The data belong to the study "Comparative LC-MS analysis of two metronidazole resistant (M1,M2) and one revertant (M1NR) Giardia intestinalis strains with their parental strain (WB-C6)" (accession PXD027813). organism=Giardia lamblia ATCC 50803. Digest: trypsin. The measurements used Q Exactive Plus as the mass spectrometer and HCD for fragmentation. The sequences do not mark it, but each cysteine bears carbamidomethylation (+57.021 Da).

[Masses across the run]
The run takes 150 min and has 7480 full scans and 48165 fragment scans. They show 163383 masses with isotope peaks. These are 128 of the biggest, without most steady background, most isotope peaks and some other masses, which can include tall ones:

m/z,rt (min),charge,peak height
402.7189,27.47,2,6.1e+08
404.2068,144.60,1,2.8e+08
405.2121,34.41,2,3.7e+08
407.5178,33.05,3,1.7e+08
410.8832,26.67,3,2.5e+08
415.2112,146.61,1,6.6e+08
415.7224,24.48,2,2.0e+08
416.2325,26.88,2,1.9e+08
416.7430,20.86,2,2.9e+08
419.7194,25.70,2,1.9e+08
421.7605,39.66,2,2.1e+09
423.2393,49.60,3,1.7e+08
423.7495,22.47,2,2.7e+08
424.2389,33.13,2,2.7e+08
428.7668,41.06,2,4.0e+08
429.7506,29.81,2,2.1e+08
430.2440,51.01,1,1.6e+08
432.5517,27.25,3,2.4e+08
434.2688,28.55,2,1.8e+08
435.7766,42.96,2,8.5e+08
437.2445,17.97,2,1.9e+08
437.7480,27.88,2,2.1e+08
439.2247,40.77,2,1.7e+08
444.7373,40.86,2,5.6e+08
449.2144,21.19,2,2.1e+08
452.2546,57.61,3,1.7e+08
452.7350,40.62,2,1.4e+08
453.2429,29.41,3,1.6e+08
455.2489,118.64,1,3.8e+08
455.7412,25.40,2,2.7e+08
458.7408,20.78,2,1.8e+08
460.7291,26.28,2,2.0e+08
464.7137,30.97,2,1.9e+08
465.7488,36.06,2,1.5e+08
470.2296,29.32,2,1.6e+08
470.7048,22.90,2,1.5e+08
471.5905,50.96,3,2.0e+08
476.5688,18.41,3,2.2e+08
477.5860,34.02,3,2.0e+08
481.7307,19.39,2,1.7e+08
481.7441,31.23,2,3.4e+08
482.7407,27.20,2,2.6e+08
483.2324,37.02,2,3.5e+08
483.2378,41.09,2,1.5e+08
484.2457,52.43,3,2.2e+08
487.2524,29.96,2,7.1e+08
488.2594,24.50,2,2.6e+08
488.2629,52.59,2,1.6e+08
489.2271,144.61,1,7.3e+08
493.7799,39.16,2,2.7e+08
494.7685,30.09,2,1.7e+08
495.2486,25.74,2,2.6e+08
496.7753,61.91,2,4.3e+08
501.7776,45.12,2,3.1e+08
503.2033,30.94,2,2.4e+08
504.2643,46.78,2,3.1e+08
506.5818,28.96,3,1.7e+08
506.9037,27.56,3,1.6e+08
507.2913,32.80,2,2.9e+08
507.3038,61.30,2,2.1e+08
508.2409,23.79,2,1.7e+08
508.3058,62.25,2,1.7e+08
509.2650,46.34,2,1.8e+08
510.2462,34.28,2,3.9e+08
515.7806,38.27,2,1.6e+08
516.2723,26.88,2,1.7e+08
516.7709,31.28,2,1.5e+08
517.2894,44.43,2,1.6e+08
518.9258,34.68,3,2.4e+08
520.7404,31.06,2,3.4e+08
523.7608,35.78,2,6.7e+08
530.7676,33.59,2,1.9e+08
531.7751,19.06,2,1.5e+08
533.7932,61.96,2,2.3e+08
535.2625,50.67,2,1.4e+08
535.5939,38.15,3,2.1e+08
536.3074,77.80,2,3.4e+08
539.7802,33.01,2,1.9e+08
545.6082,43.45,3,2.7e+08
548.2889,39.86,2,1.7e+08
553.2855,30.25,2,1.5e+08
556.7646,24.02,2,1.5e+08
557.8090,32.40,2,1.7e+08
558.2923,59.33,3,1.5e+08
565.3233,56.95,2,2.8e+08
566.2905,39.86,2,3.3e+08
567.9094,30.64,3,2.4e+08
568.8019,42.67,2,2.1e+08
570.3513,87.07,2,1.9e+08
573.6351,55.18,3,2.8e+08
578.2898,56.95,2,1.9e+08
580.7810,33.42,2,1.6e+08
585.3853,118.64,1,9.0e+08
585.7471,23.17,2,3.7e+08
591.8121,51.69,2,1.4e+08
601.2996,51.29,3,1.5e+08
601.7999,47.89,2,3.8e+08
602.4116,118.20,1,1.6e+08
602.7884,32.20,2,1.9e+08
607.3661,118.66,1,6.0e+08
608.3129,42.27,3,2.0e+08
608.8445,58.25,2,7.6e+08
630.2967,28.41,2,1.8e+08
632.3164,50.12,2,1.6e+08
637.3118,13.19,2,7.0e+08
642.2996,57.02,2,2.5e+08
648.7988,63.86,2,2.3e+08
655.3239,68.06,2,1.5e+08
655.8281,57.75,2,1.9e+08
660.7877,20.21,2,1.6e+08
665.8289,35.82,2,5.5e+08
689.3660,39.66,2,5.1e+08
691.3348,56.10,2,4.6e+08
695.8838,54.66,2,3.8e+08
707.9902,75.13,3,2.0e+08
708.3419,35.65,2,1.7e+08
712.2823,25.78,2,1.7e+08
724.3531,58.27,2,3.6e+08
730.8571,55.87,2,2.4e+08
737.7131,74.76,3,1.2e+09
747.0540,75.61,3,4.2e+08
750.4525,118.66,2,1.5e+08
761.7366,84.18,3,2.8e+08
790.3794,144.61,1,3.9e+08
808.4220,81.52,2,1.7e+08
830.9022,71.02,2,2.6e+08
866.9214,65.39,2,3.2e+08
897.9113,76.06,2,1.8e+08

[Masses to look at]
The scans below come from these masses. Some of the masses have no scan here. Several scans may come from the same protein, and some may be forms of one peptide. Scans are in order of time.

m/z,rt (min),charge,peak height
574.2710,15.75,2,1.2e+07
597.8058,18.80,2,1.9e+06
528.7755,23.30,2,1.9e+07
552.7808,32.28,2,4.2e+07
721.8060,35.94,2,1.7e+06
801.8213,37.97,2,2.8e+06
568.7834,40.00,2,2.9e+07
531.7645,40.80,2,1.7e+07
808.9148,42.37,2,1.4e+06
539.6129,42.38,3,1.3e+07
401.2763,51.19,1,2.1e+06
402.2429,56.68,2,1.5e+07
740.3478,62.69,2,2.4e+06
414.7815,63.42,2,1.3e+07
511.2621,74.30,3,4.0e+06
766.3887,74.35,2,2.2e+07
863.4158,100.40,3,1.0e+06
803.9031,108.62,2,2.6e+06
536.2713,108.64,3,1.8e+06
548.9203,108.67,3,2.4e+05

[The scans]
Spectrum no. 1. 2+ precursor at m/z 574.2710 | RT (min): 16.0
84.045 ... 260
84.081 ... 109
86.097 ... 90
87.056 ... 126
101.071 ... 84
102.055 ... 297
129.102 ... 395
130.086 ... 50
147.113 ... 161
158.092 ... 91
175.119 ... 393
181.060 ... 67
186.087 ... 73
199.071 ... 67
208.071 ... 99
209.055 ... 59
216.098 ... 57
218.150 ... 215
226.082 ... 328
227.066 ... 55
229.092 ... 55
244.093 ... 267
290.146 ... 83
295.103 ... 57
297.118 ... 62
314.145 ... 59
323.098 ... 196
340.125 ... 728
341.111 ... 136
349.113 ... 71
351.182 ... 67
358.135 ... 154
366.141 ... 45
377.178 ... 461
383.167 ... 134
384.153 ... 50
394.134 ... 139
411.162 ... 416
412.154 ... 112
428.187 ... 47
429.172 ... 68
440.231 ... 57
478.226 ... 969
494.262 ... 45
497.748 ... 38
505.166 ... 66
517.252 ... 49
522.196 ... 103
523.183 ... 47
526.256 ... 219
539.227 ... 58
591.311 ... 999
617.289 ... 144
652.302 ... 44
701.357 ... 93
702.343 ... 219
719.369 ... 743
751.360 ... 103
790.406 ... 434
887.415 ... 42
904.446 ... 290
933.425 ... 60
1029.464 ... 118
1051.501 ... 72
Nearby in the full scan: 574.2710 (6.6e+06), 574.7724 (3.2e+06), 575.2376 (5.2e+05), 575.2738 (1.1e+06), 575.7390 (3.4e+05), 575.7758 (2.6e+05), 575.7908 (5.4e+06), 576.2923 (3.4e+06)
Best candidate: ENNAQLTSDR (prob. 99%)
Source protein: Ankyrin repeat protein 3 (GL50803_0012139, A8B9H1)
Assigned peaks: immonium E-H2O at 84.045; immonium L/I at 86.097; immonium N at 87.056; immonium Q at 101.071; a1+ at 102.055; y1-NH3+ at 158.092; y1+ at 175.119; int(NA) at 186.087; a2+ at 216.098; b2-H2O+ at 226.082; b2-NH3+ at 227.066; int(NN) at 229.092; b2+ at 244.093; y2+ at 290.146; int(NAQ) at 314.145; b3-H2O+ at 340.125; b3-NH3+ at 341.111; y6-H2O++ at 351.182; b3+ at 358.135; y3+ at 377.178; b4-H2O+ at 411.162; int(NNAQ) at 428.187; b4+ at 429.172; y4+ at 478.226; y5+ at 591.311; b6-H2O+ at 652.302; y6-H2O+ at 701.357; y6-NH3+ at 702.343; y6+ at 719.369; y7+ at 790.406; y8-NH3+ at 887.415; y8+ at 904.446

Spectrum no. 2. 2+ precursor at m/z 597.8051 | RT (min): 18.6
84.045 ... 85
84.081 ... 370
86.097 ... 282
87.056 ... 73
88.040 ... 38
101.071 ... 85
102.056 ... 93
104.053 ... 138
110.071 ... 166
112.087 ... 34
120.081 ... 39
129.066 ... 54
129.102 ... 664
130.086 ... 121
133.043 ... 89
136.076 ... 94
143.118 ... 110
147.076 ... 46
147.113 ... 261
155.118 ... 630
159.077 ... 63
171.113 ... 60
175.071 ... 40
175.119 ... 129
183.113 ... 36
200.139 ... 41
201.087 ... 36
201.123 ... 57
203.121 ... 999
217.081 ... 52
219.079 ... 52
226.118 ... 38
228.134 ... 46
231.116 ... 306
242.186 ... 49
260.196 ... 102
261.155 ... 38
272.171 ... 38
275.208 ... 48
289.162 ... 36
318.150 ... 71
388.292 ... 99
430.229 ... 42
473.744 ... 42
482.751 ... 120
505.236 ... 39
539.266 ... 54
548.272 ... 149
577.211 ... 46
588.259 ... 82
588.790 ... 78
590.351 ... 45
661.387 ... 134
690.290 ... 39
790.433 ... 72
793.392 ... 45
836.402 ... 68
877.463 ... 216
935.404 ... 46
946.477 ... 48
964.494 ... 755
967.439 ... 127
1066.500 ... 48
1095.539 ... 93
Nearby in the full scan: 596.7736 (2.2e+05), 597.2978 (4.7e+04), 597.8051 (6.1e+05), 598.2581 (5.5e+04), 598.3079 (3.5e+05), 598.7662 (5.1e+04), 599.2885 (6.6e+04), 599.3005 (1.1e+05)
Best candidate: VMSSEASDLKK (prob. 99%)
Source protein: Ankyrin repeat protein 3 (GL50803_0012139, A8B9H1)
Assigned peaks: immonium E-H2O at 84.045; immonium K-NH3 at 84.081; immonium L/I at 86.097; immonium D at 88.040; immonium E at 102.056; immonium M at 104.053; y1-H2O+ at 129.102; y1-NH3+ at 130.086; int(SS-CO) at 147.076; y1+ at 147.113; int(AS) at 159.077; int(SS) at 175.071; int(EA) at 201.087; a2+ at 203.121; int(SE) at 217.081; int(MS) at 219.079; b2+ at 231.116; int(LK) at 242.186; y2+ at 275.208; b3+ at 318.150; y3+ at 388.292; y8-H2O++ at 430.229; y9-H2O++ at 473.744; y9++ at 482.751; y10-H2O++ at 539.266; y10++ at 548.272; y5+ at 590.351; y6+ at 661.387; y7+ at 790.433; y8+ at 877.463; y9-H2O+ at 946.477; y9+ at 964.494; y10+ at 1095.539

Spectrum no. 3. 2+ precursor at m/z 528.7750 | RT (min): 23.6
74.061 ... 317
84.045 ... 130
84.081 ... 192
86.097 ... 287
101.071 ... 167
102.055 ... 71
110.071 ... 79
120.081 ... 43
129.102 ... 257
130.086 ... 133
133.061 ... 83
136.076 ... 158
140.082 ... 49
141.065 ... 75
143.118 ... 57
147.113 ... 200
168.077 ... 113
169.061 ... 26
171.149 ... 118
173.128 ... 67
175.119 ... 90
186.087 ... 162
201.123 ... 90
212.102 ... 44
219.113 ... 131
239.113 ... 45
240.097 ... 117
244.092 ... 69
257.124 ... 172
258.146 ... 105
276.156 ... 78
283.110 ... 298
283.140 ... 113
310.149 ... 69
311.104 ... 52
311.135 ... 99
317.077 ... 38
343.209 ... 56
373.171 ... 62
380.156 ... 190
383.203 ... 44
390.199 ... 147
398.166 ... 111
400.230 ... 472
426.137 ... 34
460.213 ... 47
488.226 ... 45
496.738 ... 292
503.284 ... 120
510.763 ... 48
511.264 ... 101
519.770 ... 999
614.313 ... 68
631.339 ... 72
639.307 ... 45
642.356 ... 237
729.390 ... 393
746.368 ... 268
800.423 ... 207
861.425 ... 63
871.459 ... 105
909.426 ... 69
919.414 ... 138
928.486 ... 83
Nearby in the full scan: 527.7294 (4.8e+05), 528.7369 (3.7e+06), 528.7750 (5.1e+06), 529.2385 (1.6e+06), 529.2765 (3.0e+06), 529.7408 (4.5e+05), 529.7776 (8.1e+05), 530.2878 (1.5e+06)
Best candidate: QGAASIEGPAR (prob. 99%)
Source protein: Ankyrin repeat protein 3 (GL50803_0012139, A8B9H1)
Assigned peaks: immonium E-H2O at 84.045; immonium L/I at 86.097; a1+ at 101.071; immonium E at 102.055; b2-H2O+ at 168.077; b2-NH3+ at 169.061; int(SI-CO) at 173.128; y1+ at 175.119; b2+ at 186.087; int(SI) at 201.123; b3-H2O+ at 239.113; b3-NH3+ at 240.097; b3+ at 257.124; b4-H2O+ at 310.149; b4-NH3+ at 311.135; y3+ at 343.209; y4-NH3+ at 383.203; b5-NH3+ at 398.166; y4+ at 400.230; y5-H2O+ at 511.264; prec-H2O++ at 519.770; b7-H2O+ at 639.307; y6+ at 642.356; y7+ at 729.390; y8+ at 800.423; y9+ at 871.459; y10+ at 928.486
Apparently also in the isolation window: M[Oxidation]YDQLNEK, charge 2, m/z 528.74; its peaks: y1+ at 147.113; y2+ at 276.156; b2+ at 311.104; y3+ at 390.199; y4+ at 503.284; y5+ at 631.339; y6+ at 746.368; y7+ at 909.426

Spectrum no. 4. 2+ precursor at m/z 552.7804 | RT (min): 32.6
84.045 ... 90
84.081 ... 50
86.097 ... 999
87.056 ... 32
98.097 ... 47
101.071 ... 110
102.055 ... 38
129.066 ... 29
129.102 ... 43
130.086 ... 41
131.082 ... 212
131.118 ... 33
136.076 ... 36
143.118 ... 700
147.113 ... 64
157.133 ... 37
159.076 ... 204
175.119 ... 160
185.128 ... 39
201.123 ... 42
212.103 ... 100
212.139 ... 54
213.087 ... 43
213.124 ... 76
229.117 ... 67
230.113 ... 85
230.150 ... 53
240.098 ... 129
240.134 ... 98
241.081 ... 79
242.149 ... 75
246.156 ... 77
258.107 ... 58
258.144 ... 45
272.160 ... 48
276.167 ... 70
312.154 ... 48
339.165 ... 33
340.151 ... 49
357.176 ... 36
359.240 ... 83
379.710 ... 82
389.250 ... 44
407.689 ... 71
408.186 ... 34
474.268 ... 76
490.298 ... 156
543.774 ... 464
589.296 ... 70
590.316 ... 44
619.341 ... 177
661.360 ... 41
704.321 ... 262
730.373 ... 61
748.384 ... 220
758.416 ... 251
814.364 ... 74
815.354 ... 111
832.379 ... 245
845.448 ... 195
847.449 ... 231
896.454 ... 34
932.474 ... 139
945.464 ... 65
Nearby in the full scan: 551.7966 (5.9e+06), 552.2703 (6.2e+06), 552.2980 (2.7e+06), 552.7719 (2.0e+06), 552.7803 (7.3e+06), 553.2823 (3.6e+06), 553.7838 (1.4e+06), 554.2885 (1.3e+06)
Best candidate: QEVEETLTR (prob. 99%)
Source protein: Ankyrin repeat protein 3 (GL50803_0012139, A8B9H1)
Assigned peaks: immonium E-H2O at 84.045; immonium L/I at 86.097; a1+ at 101.071; immonium E at 102.055; y1+ at 175.119; int(EV-CO) at 201.123; int(EV) at 229.117; a2+ at 230.113; b2-H2O+ at 240.098; b2-NH3+ at 241.081; b2+ at 258.107; y2+ at 276.167; b3-H2O+ at 339.165; b3-NH3+ at 340.151; b3+ at 357.176; y3+ at 389.250; y4+ at 490.298; prec-H2O++ at 543.774; y5+ at 619.341; y6-H2O+ at 730.373; y6+ at 748.384; y7+ at 847.449

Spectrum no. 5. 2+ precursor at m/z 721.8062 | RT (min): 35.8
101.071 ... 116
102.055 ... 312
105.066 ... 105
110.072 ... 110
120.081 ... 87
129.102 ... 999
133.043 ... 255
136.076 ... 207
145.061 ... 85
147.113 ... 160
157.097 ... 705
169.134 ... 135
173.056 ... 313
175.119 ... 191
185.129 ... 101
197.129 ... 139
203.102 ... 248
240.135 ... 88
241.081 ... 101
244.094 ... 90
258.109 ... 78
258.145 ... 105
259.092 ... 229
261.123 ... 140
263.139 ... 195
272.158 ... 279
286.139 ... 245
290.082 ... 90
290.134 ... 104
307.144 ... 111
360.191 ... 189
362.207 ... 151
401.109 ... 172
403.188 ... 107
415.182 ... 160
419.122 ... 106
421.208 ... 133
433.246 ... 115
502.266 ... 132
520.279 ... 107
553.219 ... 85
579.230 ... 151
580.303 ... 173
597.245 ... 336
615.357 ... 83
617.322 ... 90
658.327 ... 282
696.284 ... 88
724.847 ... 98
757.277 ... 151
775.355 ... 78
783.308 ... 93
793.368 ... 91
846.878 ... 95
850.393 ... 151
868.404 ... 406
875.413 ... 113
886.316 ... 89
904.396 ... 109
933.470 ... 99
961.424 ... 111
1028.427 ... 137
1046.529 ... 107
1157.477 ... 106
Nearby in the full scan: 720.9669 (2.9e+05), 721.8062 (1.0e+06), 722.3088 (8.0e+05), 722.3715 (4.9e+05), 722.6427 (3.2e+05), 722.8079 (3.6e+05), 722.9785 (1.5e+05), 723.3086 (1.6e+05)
Best candidate: GVEECPTCHTPVG (prob. 70%)
Source protein: Ankyrin repeat protein 3 (GL50803_0012139, A8B9H1), if the peptide is right
Assigned peaks: immonium E at 102.055; immonium H at 110.072; a2+ at 129.102; immonium C(cam) at 133.043; b2+ at 157.097; a3+ at 258.145; y3+ at 272.158; b3+ at 286.139; int(EEC-H2O) at 401.109; b4+ at 415.182; int(EEC) at 419.122; y10++ at 579.230; int(PTCHT) at 597.245; y8-H2O+ at 850.393; y8+ at 868.404; y9+ at 1028.427; y10+ at 1157.477

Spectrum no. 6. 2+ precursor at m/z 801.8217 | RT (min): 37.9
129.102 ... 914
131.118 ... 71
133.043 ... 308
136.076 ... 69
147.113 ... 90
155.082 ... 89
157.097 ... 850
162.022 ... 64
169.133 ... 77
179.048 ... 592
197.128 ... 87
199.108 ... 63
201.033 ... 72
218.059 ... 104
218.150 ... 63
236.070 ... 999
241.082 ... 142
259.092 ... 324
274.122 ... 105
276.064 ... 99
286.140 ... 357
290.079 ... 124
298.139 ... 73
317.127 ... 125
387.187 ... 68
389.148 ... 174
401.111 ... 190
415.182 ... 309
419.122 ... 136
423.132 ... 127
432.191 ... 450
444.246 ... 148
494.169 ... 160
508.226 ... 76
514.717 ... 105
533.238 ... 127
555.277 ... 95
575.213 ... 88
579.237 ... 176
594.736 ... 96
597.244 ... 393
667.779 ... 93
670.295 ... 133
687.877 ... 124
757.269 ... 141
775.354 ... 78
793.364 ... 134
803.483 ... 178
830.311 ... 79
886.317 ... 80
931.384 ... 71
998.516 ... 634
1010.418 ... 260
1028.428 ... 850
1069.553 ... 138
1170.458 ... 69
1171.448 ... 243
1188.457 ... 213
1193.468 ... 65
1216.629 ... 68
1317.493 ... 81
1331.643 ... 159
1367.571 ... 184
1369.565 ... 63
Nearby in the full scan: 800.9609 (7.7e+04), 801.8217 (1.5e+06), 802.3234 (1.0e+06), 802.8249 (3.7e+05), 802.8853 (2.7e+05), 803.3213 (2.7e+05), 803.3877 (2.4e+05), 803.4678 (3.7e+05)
Best candidate: GVEECPTCHTPVGC (prob. 99%)
Source protein: Ankyrin repeat protein 3 (GL50803_0012139, A8B9H1)
Assigned peaks: a2+ at 129.102; immonium C(cam) at 133.043; b2+ at 157.097; int(PV-CO) at 169.133; y1+ at 179.048; int(PV) at 197.128; int(PT) at 199.108; y2-H2O+ at 218.059; y2+ at 236.070; int(EE-H2O) at 241.082; int(EE) at 259.092; b3+ at 286.140; int(EC) at 290.079; y3-H2O+ at 317.127; a4+ at 387.187; int(EEC-H2O) at 401.111; b4+ at 415.182; int(EEC) at 419.122; y4+ at 432.191; y9++ at 514.717; y5+ at 533.238; b5+ at 575.213; y10++ at 594.736; int(PTCHT) at 597.244; y6+ at 670.295; y8+ at 931.384; y9-H2O+ at 1010.418; y9+ at 1028.428; y10-H2O+ at 1170.458; b10+ at 1171.448; y10+ at 1188.457; y11+ at 1317.493; b12+ at 1367.571

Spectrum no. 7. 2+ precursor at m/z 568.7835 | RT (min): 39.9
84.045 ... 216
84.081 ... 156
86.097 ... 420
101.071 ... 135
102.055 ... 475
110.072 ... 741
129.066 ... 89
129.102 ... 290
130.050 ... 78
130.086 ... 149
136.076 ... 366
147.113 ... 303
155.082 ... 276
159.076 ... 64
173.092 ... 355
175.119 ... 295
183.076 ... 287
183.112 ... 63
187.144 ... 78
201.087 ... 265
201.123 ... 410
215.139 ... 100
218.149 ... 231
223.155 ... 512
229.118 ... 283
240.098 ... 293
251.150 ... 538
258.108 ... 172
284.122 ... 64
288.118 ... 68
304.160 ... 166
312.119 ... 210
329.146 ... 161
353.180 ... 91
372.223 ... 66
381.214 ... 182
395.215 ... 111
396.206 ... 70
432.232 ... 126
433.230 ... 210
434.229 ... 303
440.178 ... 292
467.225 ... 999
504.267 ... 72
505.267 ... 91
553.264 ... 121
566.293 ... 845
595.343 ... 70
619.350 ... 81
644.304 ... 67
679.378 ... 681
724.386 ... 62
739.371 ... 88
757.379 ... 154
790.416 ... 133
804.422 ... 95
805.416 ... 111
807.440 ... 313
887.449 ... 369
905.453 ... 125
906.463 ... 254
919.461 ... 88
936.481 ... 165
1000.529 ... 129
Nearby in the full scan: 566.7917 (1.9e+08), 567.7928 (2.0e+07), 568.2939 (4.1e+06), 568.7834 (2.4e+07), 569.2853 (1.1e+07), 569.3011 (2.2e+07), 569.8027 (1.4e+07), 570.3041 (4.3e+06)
Best candidate: EAEQLVYER (prob. 99%)
Source protein: Ankyrin repeat protein 3 (GL50803_0012139, A8B9H1)
Assigned peaks: immonium E-H2O at 84.045; immonium L/I at 86.097; immonium Q at 101.071; a1+ at 102.055; immonium Y at 136.076; a2+ at 173.092; y1+ at 175.119; b2-H2O+ at 183.076; b2+ at 201.087; int(EQ-H2O) at 240.098; int(EQ) at 258.108; y2+ at 304.160; b3-H2O+ at 312.119; int(AEQ) at 329.146; y6-H2O++ at 395.215; b4-H2O+ at 440.178; y3+ at 467.225; y8++ at 504.267; int(LVYE) at 505.267; b5-H2O+ at 553.264; y4+ at 566.293; y5+ at 679.378; y6-NH3+ at 790.416; y6+ at 807.440; y7-NH3+ at 919.461; y7+ at 936.481
Apparently also in the isolation window: HLYETLYAK, charge 2, m/z 569.30; its peaks: y1+ at 147.113; y2+ at 218.149; b2+ at 251.150; y3+ at 381.214; y5+ at 595.343; b5+ at 644.304; y6+ at 724.386; y7+ at 887.449; y8+ at 1000.529

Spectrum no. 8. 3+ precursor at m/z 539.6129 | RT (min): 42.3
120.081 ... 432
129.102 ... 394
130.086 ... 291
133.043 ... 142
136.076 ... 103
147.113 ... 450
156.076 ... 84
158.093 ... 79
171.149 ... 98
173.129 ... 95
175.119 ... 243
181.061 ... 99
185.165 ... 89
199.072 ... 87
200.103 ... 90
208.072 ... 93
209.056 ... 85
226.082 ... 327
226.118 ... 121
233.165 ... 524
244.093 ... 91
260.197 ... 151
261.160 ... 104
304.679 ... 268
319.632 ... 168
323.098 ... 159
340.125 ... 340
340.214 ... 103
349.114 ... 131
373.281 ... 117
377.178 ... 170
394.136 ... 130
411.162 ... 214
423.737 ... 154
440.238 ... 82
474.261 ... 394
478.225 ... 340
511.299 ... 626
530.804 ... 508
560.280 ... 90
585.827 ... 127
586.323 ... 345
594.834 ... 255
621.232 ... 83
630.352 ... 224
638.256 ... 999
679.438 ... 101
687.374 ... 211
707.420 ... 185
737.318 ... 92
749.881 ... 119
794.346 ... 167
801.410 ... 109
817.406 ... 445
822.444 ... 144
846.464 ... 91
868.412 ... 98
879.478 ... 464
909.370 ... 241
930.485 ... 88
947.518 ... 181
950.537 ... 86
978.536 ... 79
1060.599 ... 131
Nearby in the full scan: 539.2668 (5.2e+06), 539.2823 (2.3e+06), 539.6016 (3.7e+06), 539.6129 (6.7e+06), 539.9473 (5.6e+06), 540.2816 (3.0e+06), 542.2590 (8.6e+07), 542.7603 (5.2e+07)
Relative to scan 1, the neutral mass is about 469.29 Da heavier. The peaks in common include scan 1's b2+. Moved by the same mass: that scan's y3+ to 846.464 (y7+ here), y4+ to 947.518 (y8+ here), y5+ to 1060.599 (y9+ here).
Best candidate: ENNAQLTSDRDILK (prob. 99%)
Source protein: Ankyrin repeat protein 3 (GL50803_0012139, A8B9H1)
Assigned peaks: y1-H2O+ at 129.102; y1-NH3+ at 130.086; y1+ at 147.113; b2-H2O+ at 226.082; b2+ at 244.093; y2+ at 260.197; b3-H2O+ at 340.125; y3+ at 373.281; b4-H2O+ at 411.162; y7++ at 423.737; y8++ at 474.261; y9++ at 530.804; y10-H2O++ at 585.827; y10-NH3++ at 586.323; y10++ at 594.834; y11++ at 630.352; y12++ at 687.374; y7+ at 846.464; y8-NH3+ at 930.485; y8+ at 947.518; y9+ at 1060.599

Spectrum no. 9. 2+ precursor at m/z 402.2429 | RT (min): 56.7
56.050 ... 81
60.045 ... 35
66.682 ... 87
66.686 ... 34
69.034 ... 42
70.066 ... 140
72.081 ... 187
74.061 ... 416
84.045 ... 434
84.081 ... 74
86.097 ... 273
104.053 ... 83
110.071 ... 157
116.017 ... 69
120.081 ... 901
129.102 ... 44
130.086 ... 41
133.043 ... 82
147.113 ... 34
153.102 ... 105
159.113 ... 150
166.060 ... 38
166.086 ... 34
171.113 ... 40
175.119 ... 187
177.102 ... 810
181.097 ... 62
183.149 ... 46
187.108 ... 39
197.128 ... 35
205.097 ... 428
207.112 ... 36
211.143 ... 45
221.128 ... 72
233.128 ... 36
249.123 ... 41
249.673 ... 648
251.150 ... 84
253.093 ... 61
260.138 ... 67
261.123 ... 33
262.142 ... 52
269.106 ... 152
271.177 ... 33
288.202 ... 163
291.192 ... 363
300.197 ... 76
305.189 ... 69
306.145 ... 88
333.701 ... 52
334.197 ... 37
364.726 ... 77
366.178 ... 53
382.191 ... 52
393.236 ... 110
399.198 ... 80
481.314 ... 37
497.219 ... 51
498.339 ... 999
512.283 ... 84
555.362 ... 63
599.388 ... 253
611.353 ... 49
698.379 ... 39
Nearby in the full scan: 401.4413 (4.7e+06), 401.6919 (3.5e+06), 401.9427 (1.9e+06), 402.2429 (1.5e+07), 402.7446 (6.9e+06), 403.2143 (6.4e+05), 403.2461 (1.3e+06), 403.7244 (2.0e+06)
Best candidate: GFTPLLR (prob. 80%)
Source protein: Ankyrin repeat protein 3 (GL50803_0012139, A8B9H1), if the peptide is right
Assigned peaks: immonium P at 70.066; immonium T at 74.061; immonium L/I at 86.097; immonium F at 120.081; y1+ at 175.119; a2+ at 177.102; int(PL-CO) at 183.149; b2+ at 205.097; int(PL) at 211.143; int(FT-CO) at 221.128; int(FT) at 249.123; y4++ at 249.673; y2-NH3+ at 271.177; y2+ at 288.202; y5-H2O++ at 291.192; y5++ at 300.197; b3+ at 306.145; y6-H2O++ at 364.726; prec-H2O++ at 393.236; y4-NH3+ at 481.314; y4+ at 498.339; y5+ at 599.388; b6-H2O+ at 611.353
Apparently also in the isolation window: MHLDCTFSVLHDK, charge 4, m/z 401.44; its peaks: y1+ at 147.113; b2+ at 269.106; b3+ at 382.191; y3+ at 399.198; b4+ at 497.219; y4+ at 512.283; y6+ at 698.379

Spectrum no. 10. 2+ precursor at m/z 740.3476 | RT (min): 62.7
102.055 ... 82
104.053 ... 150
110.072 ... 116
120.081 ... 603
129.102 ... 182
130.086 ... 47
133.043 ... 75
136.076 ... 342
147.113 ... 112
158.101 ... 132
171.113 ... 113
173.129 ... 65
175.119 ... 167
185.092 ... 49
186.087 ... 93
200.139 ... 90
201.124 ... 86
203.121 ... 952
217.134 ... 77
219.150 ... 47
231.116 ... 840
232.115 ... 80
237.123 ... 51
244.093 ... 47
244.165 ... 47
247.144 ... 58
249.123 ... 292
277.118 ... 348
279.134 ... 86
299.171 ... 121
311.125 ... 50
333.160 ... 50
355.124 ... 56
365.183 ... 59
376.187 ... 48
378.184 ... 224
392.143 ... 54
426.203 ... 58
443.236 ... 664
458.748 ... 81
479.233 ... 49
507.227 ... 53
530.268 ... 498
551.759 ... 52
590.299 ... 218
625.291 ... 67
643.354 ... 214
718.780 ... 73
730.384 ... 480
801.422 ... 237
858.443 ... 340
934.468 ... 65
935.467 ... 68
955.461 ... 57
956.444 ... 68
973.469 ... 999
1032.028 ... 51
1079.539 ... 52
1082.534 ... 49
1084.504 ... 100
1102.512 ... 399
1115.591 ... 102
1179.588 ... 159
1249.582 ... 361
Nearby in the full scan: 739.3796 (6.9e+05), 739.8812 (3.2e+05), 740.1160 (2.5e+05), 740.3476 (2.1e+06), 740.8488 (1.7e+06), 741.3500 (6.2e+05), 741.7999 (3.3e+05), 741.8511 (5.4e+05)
Best candidate: MVFEN[Deamidated]GASLSPGGGR (prob. 99%)
Source protein: Ankyrin repeat protein 3 (GL50803_0012139, A8B9H1)
Assigned peaks: immonium E at 102.055; immonium M at 104.053; immonium F at 120.081; int(SL-CO) at 173.129; y1+ at 175.119; int(SP) at 185.092; int(SL) at 201.124; a2+ at 203.121; int(VF-CO) at 219.150; b2+ at 231.116; int(N[Deamidated]GA) at 244.093; int(VF) at 247.144; int(FE-CO) at 249.123; int(FE) at 277.118; int(VFE) at 376.187; b3+ at 378.184; int(FEN[Deamidated]) at 392.143; y5+ at 443.236; a4+ at 479.233; b4+ at 507.227; y6+ at 530.268; y12++ at 551.759; y13++ at 625.291; y7+ at 643.354; y8+ at 730.384; y9+ at 801.422; y10+ at 858.443; y11-H2O+ at 955.461; y11-NH3+ at 956.444; y11+ at 973.469; y12-H2O+ at 1084.504; y12+ at 1102.512; y13+ at 1249.582

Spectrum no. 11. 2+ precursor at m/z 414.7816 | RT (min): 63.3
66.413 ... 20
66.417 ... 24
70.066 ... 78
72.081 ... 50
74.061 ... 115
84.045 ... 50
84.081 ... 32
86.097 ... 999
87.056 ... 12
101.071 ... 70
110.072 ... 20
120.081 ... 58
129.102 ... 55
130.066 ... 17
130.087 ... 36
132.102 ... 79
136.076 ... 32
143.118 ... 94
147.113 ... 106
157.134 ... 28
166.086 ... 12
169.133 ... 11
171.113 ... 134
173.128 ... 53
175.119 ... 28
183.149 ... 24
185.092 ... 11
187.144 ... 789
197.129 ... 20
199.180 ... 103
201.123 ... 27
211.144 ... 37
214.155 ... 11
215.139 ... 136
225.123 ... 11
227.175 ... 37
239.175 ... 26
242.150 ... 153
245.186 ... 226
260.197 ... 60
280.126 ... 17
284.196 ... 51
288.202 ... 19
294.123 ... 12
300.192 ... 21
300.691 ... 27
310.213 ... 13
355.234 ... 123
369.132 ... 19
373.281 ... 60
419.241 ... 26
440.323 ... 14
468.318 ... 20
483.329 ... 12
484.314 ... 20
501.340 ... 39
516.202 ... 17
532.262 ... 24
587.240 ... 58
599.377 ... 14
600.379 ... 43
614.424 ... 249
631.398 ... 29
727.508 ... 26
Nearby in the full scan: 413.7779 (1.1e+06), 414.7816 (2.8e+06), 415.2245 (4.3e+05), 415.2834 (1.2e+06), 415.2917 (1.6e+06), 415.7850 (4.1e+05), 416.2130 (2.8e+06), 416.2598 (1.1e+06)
Best candidate: TLLQIIK (prob. 99%)
Source protein: Ankyrin repeat protein 3 (GL50803_0012139, A8B9H1)
Assigned peaks: a1+ at 74.061; immonium Q-NH3 at 84.045; immonium K-NH3 at 84.081; immonium L/I at 86.097; immonium Q at 101.071; y1-H2O+ at 129.102; y1-NH3+ at 130.087; y1+ at 147.113; a2+ at 187.144; b2-H2O+ at 197.129; int(LL-CO) at 199.180; int(LQ-CO) at 214.155; b2+ at 215.139; int(LL) at 227.175; int(LQ) at 242.150; y2+ at 260.197; b3-H2O+ at 310.213; int(LLQ) at 355.234; y3+ at 373.281; int(LLQI) at 468.318; y4-H2O+ at 483.329; y4-NH3+ at 484.314; y4+ at 501.340; y5+ at 614.424; y6+ at 727.508

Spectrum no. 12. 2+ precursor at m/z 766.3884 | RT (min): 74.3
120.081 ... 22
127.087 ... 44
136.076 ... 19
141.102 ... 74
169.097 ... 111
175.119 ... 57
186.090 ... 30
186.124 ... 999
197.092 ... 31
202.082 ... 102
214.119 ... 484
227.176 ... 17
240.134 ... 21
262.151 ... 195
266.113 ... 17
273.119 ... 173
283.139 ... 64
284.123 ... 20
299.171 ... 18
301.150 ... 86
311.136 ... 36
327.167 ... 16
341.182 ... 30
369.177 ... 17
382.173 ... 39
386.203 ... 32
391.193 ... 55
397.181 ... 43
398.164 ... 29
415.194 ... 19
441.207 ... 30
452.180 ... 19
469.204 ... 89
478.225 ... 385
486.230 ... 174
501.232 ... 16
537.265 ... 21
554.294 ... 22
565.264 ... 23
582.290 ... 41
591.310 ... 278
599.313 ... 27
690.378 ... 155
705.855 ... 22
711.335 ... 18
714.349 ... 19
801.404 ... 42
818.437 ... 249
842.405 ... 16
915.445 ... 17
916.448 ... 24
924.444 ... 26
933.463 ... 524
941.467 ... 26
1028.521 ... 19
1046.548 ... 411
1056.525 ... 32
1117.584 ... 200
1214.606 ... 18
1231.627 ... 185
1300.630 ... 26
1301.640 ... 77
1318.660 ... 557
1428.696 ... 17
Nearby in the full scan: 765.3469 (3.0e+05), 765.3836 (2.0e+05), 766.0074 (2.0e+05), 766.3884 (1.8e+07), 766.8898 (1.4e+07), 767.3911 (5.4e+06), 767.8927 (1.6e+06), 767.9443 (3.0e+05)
Best candidate: NVSNALDQVISESR (prob. 99%)
Source protein: Ankyrin repeat protein 3 (GL50803_0012139, A8B9H1)
Assigned peaks: y1+ at 175.119; a2+ at 186.124; b2-NH3+ at 197.092; int(SN) at 202.082; b2+ at 214.119; y2+ at 262.151; int(SNA) at 273.119; b3-H2O+ at 283.139; b3-NH3+ at 284.123; int(NAL) at 299.171; b3+ at 301.150; int(SNAL) at 386.203; y3+ at 391.193; b4-H2O+ at 397.181; b4-NH3+ at 398.164; b4+ at 415.194; b5-NH3+ at 469.204; y4+ at 478.225; b5+ at 486.230; b6-NH3+ at 582.290; y5+ at 591.310; b6+ at 599.313; y6+ at 690.378; y7-NH3+ at 801.404; y7+ at 818.437; b8+ at 842.405; y8-H2O+ at 915.445; b9-NH3+ at 924.444; y8+ at 933.463; b9+ at 941.467; y9+ at 1046.548; y10+ at 1117.584; y11-NH3+ at 1214.606; y11+ at 1231.627; y12-NH3+ at 1301.640; y12+ at 1318.660

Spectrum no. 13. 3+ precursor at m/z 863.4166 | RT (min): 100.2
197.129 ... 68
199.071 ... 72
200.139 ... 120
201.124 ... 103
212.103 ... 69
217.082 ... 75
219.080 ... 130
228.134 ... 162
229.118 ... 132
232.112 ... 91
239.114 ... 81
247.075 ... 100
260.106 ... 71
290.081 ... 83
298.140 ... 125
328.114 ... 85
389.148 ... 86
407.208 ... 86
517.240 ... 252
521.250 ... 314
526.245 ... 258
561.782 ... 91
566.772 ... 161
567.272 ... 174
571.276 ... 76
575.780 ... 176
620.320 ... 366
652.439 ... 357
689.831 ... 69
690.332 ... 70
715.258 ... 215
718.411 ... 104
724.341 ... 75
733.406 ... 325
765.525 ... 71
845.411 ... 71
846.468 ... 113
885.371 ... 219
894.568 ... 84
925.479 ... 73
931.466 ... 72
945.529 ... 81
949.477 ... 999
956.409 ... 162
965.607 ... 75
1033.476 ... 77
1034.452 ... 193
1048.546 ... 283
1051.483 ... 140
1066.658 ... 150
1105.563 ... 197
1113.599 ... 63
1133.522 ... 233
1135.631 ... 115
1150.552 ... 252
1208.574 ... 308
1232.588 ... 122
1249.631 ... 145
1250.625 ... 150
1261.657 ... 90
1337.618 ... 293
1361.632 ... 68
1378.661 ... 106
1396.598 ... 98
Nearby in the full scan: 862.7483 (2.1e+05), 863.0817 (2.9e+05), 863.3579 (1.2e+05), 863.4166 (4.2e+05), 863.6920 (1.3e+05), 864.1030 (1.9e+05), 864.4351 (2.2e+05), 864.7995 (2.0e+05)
Best candidate: QVINHTGEGDVVECVSELVNTMR selected as M+2 (prob. 99%)
Source protein: Ankyrin repeat protein 3 (GL50803_0012139, A8B9H1)
Assigned peaks: int(SE-H2O) at 199.071; a2+ at 200.139; int(VE-CO) at 201.124; int(SE) at 217.082; b2+ at 228.134; int(VE) at 229.118; int(CV-CO) at 232.112; int(HT) at 239.114; int(CV) at 260.106; int(EC) at 290.081; int(VEC) at 389.148; y3+ at 407.208; b10-H2O++ at 517.240; y4+ at 521.250; b10++ at 526.245; b11-H2O++ at 566.772; b11-NH3++ at 567.272; b11++ at 575.780; y5+ at 620.320; b13++ at 689.831; b13++ isotope at 690.332; y6+ at 733.406; y7-NH3+ at 845.411; y8-H2O+ at 931.466; y8+ at 949.477; b10-NH3+ at 1034.452; y9+ at 1048.546; b10+ at 1051.483; b11-NH3+ at 1133.522; b11+ at 1150.552; y10+ at 1208.574; b12-NH3+ at 1232.588; b12+ at 1249.631; b12+ isotope at 1250.625; y11+ at 1337.618; b13-NH3+ at 1361.632; b13+ at 1378.661

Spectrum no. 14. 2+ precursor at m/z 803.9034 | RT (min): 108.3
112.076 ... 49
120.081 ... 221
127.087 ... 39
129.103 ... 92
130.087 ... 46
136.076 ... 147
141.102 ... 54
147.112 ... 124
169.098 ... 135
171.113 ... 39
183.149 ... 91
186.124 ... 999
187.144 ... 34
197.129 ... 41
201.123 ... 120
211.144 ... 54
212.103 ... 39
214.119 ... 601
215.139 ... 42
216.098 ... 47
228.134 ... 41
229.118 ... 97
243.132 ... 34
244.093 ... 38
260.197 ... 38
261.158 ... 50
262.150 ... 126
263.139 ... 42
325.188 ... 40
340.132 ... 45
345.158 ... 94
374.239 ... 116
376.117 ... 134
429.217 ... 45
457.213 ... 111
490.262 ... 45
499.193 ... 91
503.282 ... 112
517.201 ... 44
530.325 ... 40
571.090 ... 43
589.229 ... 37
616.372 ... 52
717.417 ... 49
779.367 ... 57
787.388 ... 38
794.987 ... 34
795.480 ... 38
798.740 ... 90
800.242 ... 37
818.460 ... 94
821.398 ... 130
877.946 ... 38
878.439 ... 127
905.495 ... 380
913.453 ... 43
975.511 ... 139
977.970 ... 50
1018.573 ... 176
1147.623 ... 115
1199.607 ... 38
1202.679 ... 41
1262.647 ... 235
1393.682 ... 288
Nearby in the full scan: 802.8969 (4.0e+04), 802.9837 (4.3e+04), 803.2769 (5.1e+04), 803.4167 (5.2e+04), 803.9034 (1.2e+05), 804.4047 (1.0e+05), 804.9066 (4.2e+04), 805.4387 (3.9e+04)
Best candidate: NVMDELSTTLENLK (prob. 99%)
Source protein: Ankyrin repeat protein 3 (GL50803_0012139, A8B9H1)
Assigned peaks: y1-H2O+ at 129.103; y1-NH3+ at 130.087; y1+ at 147.112; a2+ at 186.124; int(TL-CO) at 187.144; int(TL-H2O) at 197.129; int(LS) at 201.123; b2+ at 214.119; int(TL) at 215.139; int(EN-CO) at 216.098; int(NL) at 228.134; int(EL) at 243.132; int(EN) at 244.093; y2+ at 260.197; b3+ at 345.158; y3+ at 374.239; int(MDE) at 376.117; y4+ at 503.282; b5+ at 589.229; y5+ at 616.372; y6+ at 717.417; y7+ at 818.460; y8+ at 905.495; y9+ at 1018.573; y10+ at 1147.623; y11+ at 1262.647; y12+ at 1393.682

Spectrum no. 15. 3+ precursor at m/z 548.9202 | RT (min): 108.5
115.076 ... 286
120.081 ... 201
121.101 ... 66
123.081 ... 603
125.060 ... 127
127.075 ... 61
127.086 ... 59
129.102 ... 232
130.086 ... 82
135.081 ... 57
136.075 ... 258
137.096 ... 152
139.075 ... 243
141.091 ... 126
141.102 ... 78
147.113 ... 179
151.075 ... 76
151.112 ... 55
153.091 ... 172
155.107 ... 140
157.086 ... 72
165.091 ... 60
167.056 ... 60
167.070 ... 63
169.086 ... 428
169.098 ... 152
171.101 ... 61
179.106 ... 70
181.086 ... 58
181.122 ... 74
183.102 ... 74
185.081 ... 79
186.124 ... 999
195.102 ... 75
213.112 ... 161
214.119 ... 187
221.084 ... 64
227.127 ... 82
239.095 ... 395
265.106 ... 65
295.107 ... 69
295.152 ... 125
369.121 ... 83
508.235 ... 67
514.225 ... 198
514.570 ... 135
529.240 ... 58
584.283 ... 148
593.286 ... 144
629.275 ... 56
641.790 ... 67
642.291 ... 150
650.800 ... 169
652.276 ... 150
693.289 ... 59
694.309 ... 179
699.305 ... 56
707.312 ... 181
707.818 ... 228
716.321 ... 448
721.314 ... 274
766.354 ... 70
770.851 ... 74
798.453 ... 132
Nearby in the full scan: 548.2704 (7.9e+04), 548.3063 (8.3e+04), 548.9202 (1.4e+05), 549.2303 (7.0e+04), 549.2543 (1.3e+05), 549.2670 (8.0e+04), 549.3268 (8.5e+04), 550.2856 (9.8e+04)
Best candidate: unknown

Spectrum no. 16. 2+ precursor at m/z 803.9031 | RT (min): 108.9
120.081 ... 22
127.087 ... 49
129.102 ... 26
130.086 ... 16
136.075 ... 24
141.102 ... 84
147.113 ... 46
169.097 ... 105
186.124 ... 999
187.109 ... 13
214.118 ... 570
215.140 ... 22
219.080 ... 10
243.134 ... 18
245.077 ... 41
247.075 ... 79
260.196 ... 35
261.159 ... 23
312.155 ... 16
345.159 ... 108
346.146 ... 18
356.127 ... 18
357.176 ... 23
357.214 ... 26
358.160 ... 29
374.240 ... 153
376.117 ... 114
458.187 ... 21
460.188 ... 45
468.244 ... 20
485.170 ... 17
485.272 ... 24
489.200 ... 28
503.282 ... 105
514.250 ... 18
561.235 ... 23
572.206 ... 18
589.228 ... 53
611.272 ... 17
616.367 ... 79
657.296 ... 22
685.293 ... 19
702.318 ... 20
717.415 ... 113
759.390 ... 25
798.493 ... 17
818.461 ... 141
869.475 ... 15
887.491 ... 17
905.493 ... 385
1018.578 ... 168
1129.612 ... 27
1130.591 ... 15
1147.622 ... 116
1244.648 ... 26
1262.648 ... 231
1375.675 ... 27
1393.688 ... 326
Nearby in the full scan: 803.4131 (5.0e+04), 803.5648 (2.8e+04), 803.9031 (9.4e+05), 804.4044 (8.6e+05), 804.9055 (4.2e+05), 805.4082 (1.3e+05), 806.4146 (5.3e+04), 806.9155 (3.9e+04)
The same precursor as scan 14. The peaks in common include that scan's y5+, y6+, y7+, y8+, y9+, y10+, y11+ and y12+.
Best candidate: NVMDELSTTLENLK (prob. 99%)
Source protein: Ankyrin repeat protein 3 (GL50803_0012139, A8B9H1)
Assigned peaks: y1-H2O+ at 129.102; y1-NH3+ at 130.086; y1+ at 147.113; a2+ at 186.124; b2+ at 214.118; int(TL) at 215.140; int(MD-CO) at 219.080; int(EL) at 243.134; int(DE) at 245.077; int(MD) at 247.075; y2+ at 260.196; b3+ at 345.159; int(LEN) at 357.176; y3-NH3+ at 357.214; int(DEL) at 358.160; y3+ at 374.240; int(MDE) at 376.117; b4+ at 460.188; y4-H2O+ at 485.272; int(MDEL) at 489.200; y4+ at 503.282; a5+ at 561.235; b5-NH3+ at 572.206; b5+ at 589.228; y5+ at 616.367; b6-NH3+ at 685.293; b6+ at 702.318; y6+ at 717.415; y7+ at 818.461; y8-H2O+ at 887.491; y8+ at 905.493; y9+ at 1018.578; y10-H2O+ at 1129.612; y10-NH3+ at 1130.591; y10+ at 1147.622; y11-H2O+ at 1244.648; y11+ at 1262.648; y12-H2O+ at 1375.675; y12+ at 1393.688

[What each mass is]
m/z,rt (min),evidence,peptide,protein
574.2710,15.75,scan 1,ENNAQLTSDR,Ankyrin repeat protein 3 (A8B9H1)
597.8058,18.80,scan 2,VMSSEASDLKK,Ankyrin repeat protein 3 (A8B9H1)
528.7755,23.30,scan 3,QGAASIEGPAR,Ankyrin repeat protein 3 (A8B9H1)
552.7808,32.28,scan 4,QEVEETLTR,Ankyrin repeat protein 3 (A8B9H1)
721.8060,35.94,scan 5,GVEECPTCHTPVG (uncertain),"Ankyrin repeat protein 3 (A8B9H1), if the peptide is right"
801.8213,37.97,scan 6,GVEECPTCHTPVGC,Ankyrin repeat protein 3 (A8B9H1)
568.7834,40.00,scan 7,EAEQLVYER,Ankyrin repeat protein 3 (A8B9H1)
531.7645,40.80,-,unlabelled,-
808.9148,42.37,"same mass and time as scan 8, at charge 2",ENNAQLTSDRDILK,Ankyrin repeat protein 3 (A8B9H1)
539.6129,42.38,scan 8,ENNAQLTSDRDILK,Ankyrin repeat protein 3 (A8B9H1)
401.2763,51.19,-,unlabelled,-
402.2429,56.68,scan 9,GFTPLLR (uncertain),"Ankyrin repeat protein 3 (A8B9H1), if the peptide is right"
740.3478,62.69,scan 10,MVFEN[Deamidated]GASLSPGGGR,Ankyrin repeat protein 3 (A8B9H1)
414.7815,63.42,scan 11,TLLQIIK,Ankyrin repeat protein 3 (A8B9H1)
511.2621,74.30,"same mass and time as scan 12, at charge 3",NVSNALDQVISESR,Ankyrin repeat protein 3 (A8B9H1)
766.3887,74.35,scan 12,NVSNALDQVISESR,Ankyrin repeat protein 3 (A8B9H1)
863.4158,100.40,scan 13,QVINHTGEGDVVECVSELVNTMR selected as M+2,Ankyrin repeat protein 3 (A8B9H1)
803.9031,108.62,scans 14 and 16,NVMDELSTTLENLK,Ankyrin repeat protein 3 (A8B9H1)
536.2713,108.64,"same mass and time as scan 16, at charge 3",NVMDELSTTLENLK,Ankyrin repeat protein 3 (A8B9H1)
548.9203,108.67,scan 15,unlabelled,-

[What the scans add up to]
- Scans 1, 2, 3, 4, 6, 7, 8, 10, 11, 12, 13, 14 and 16: 12 peptides of Ankyrin repeat protein 3 (GL50803_0012139, A8B9H1). These scans cover residues 184-197, 221-235, 266-293, 308-330, 342-366, 402-419 and 429-446 of its 681 residues. Scans 5 and 9 may belong here too.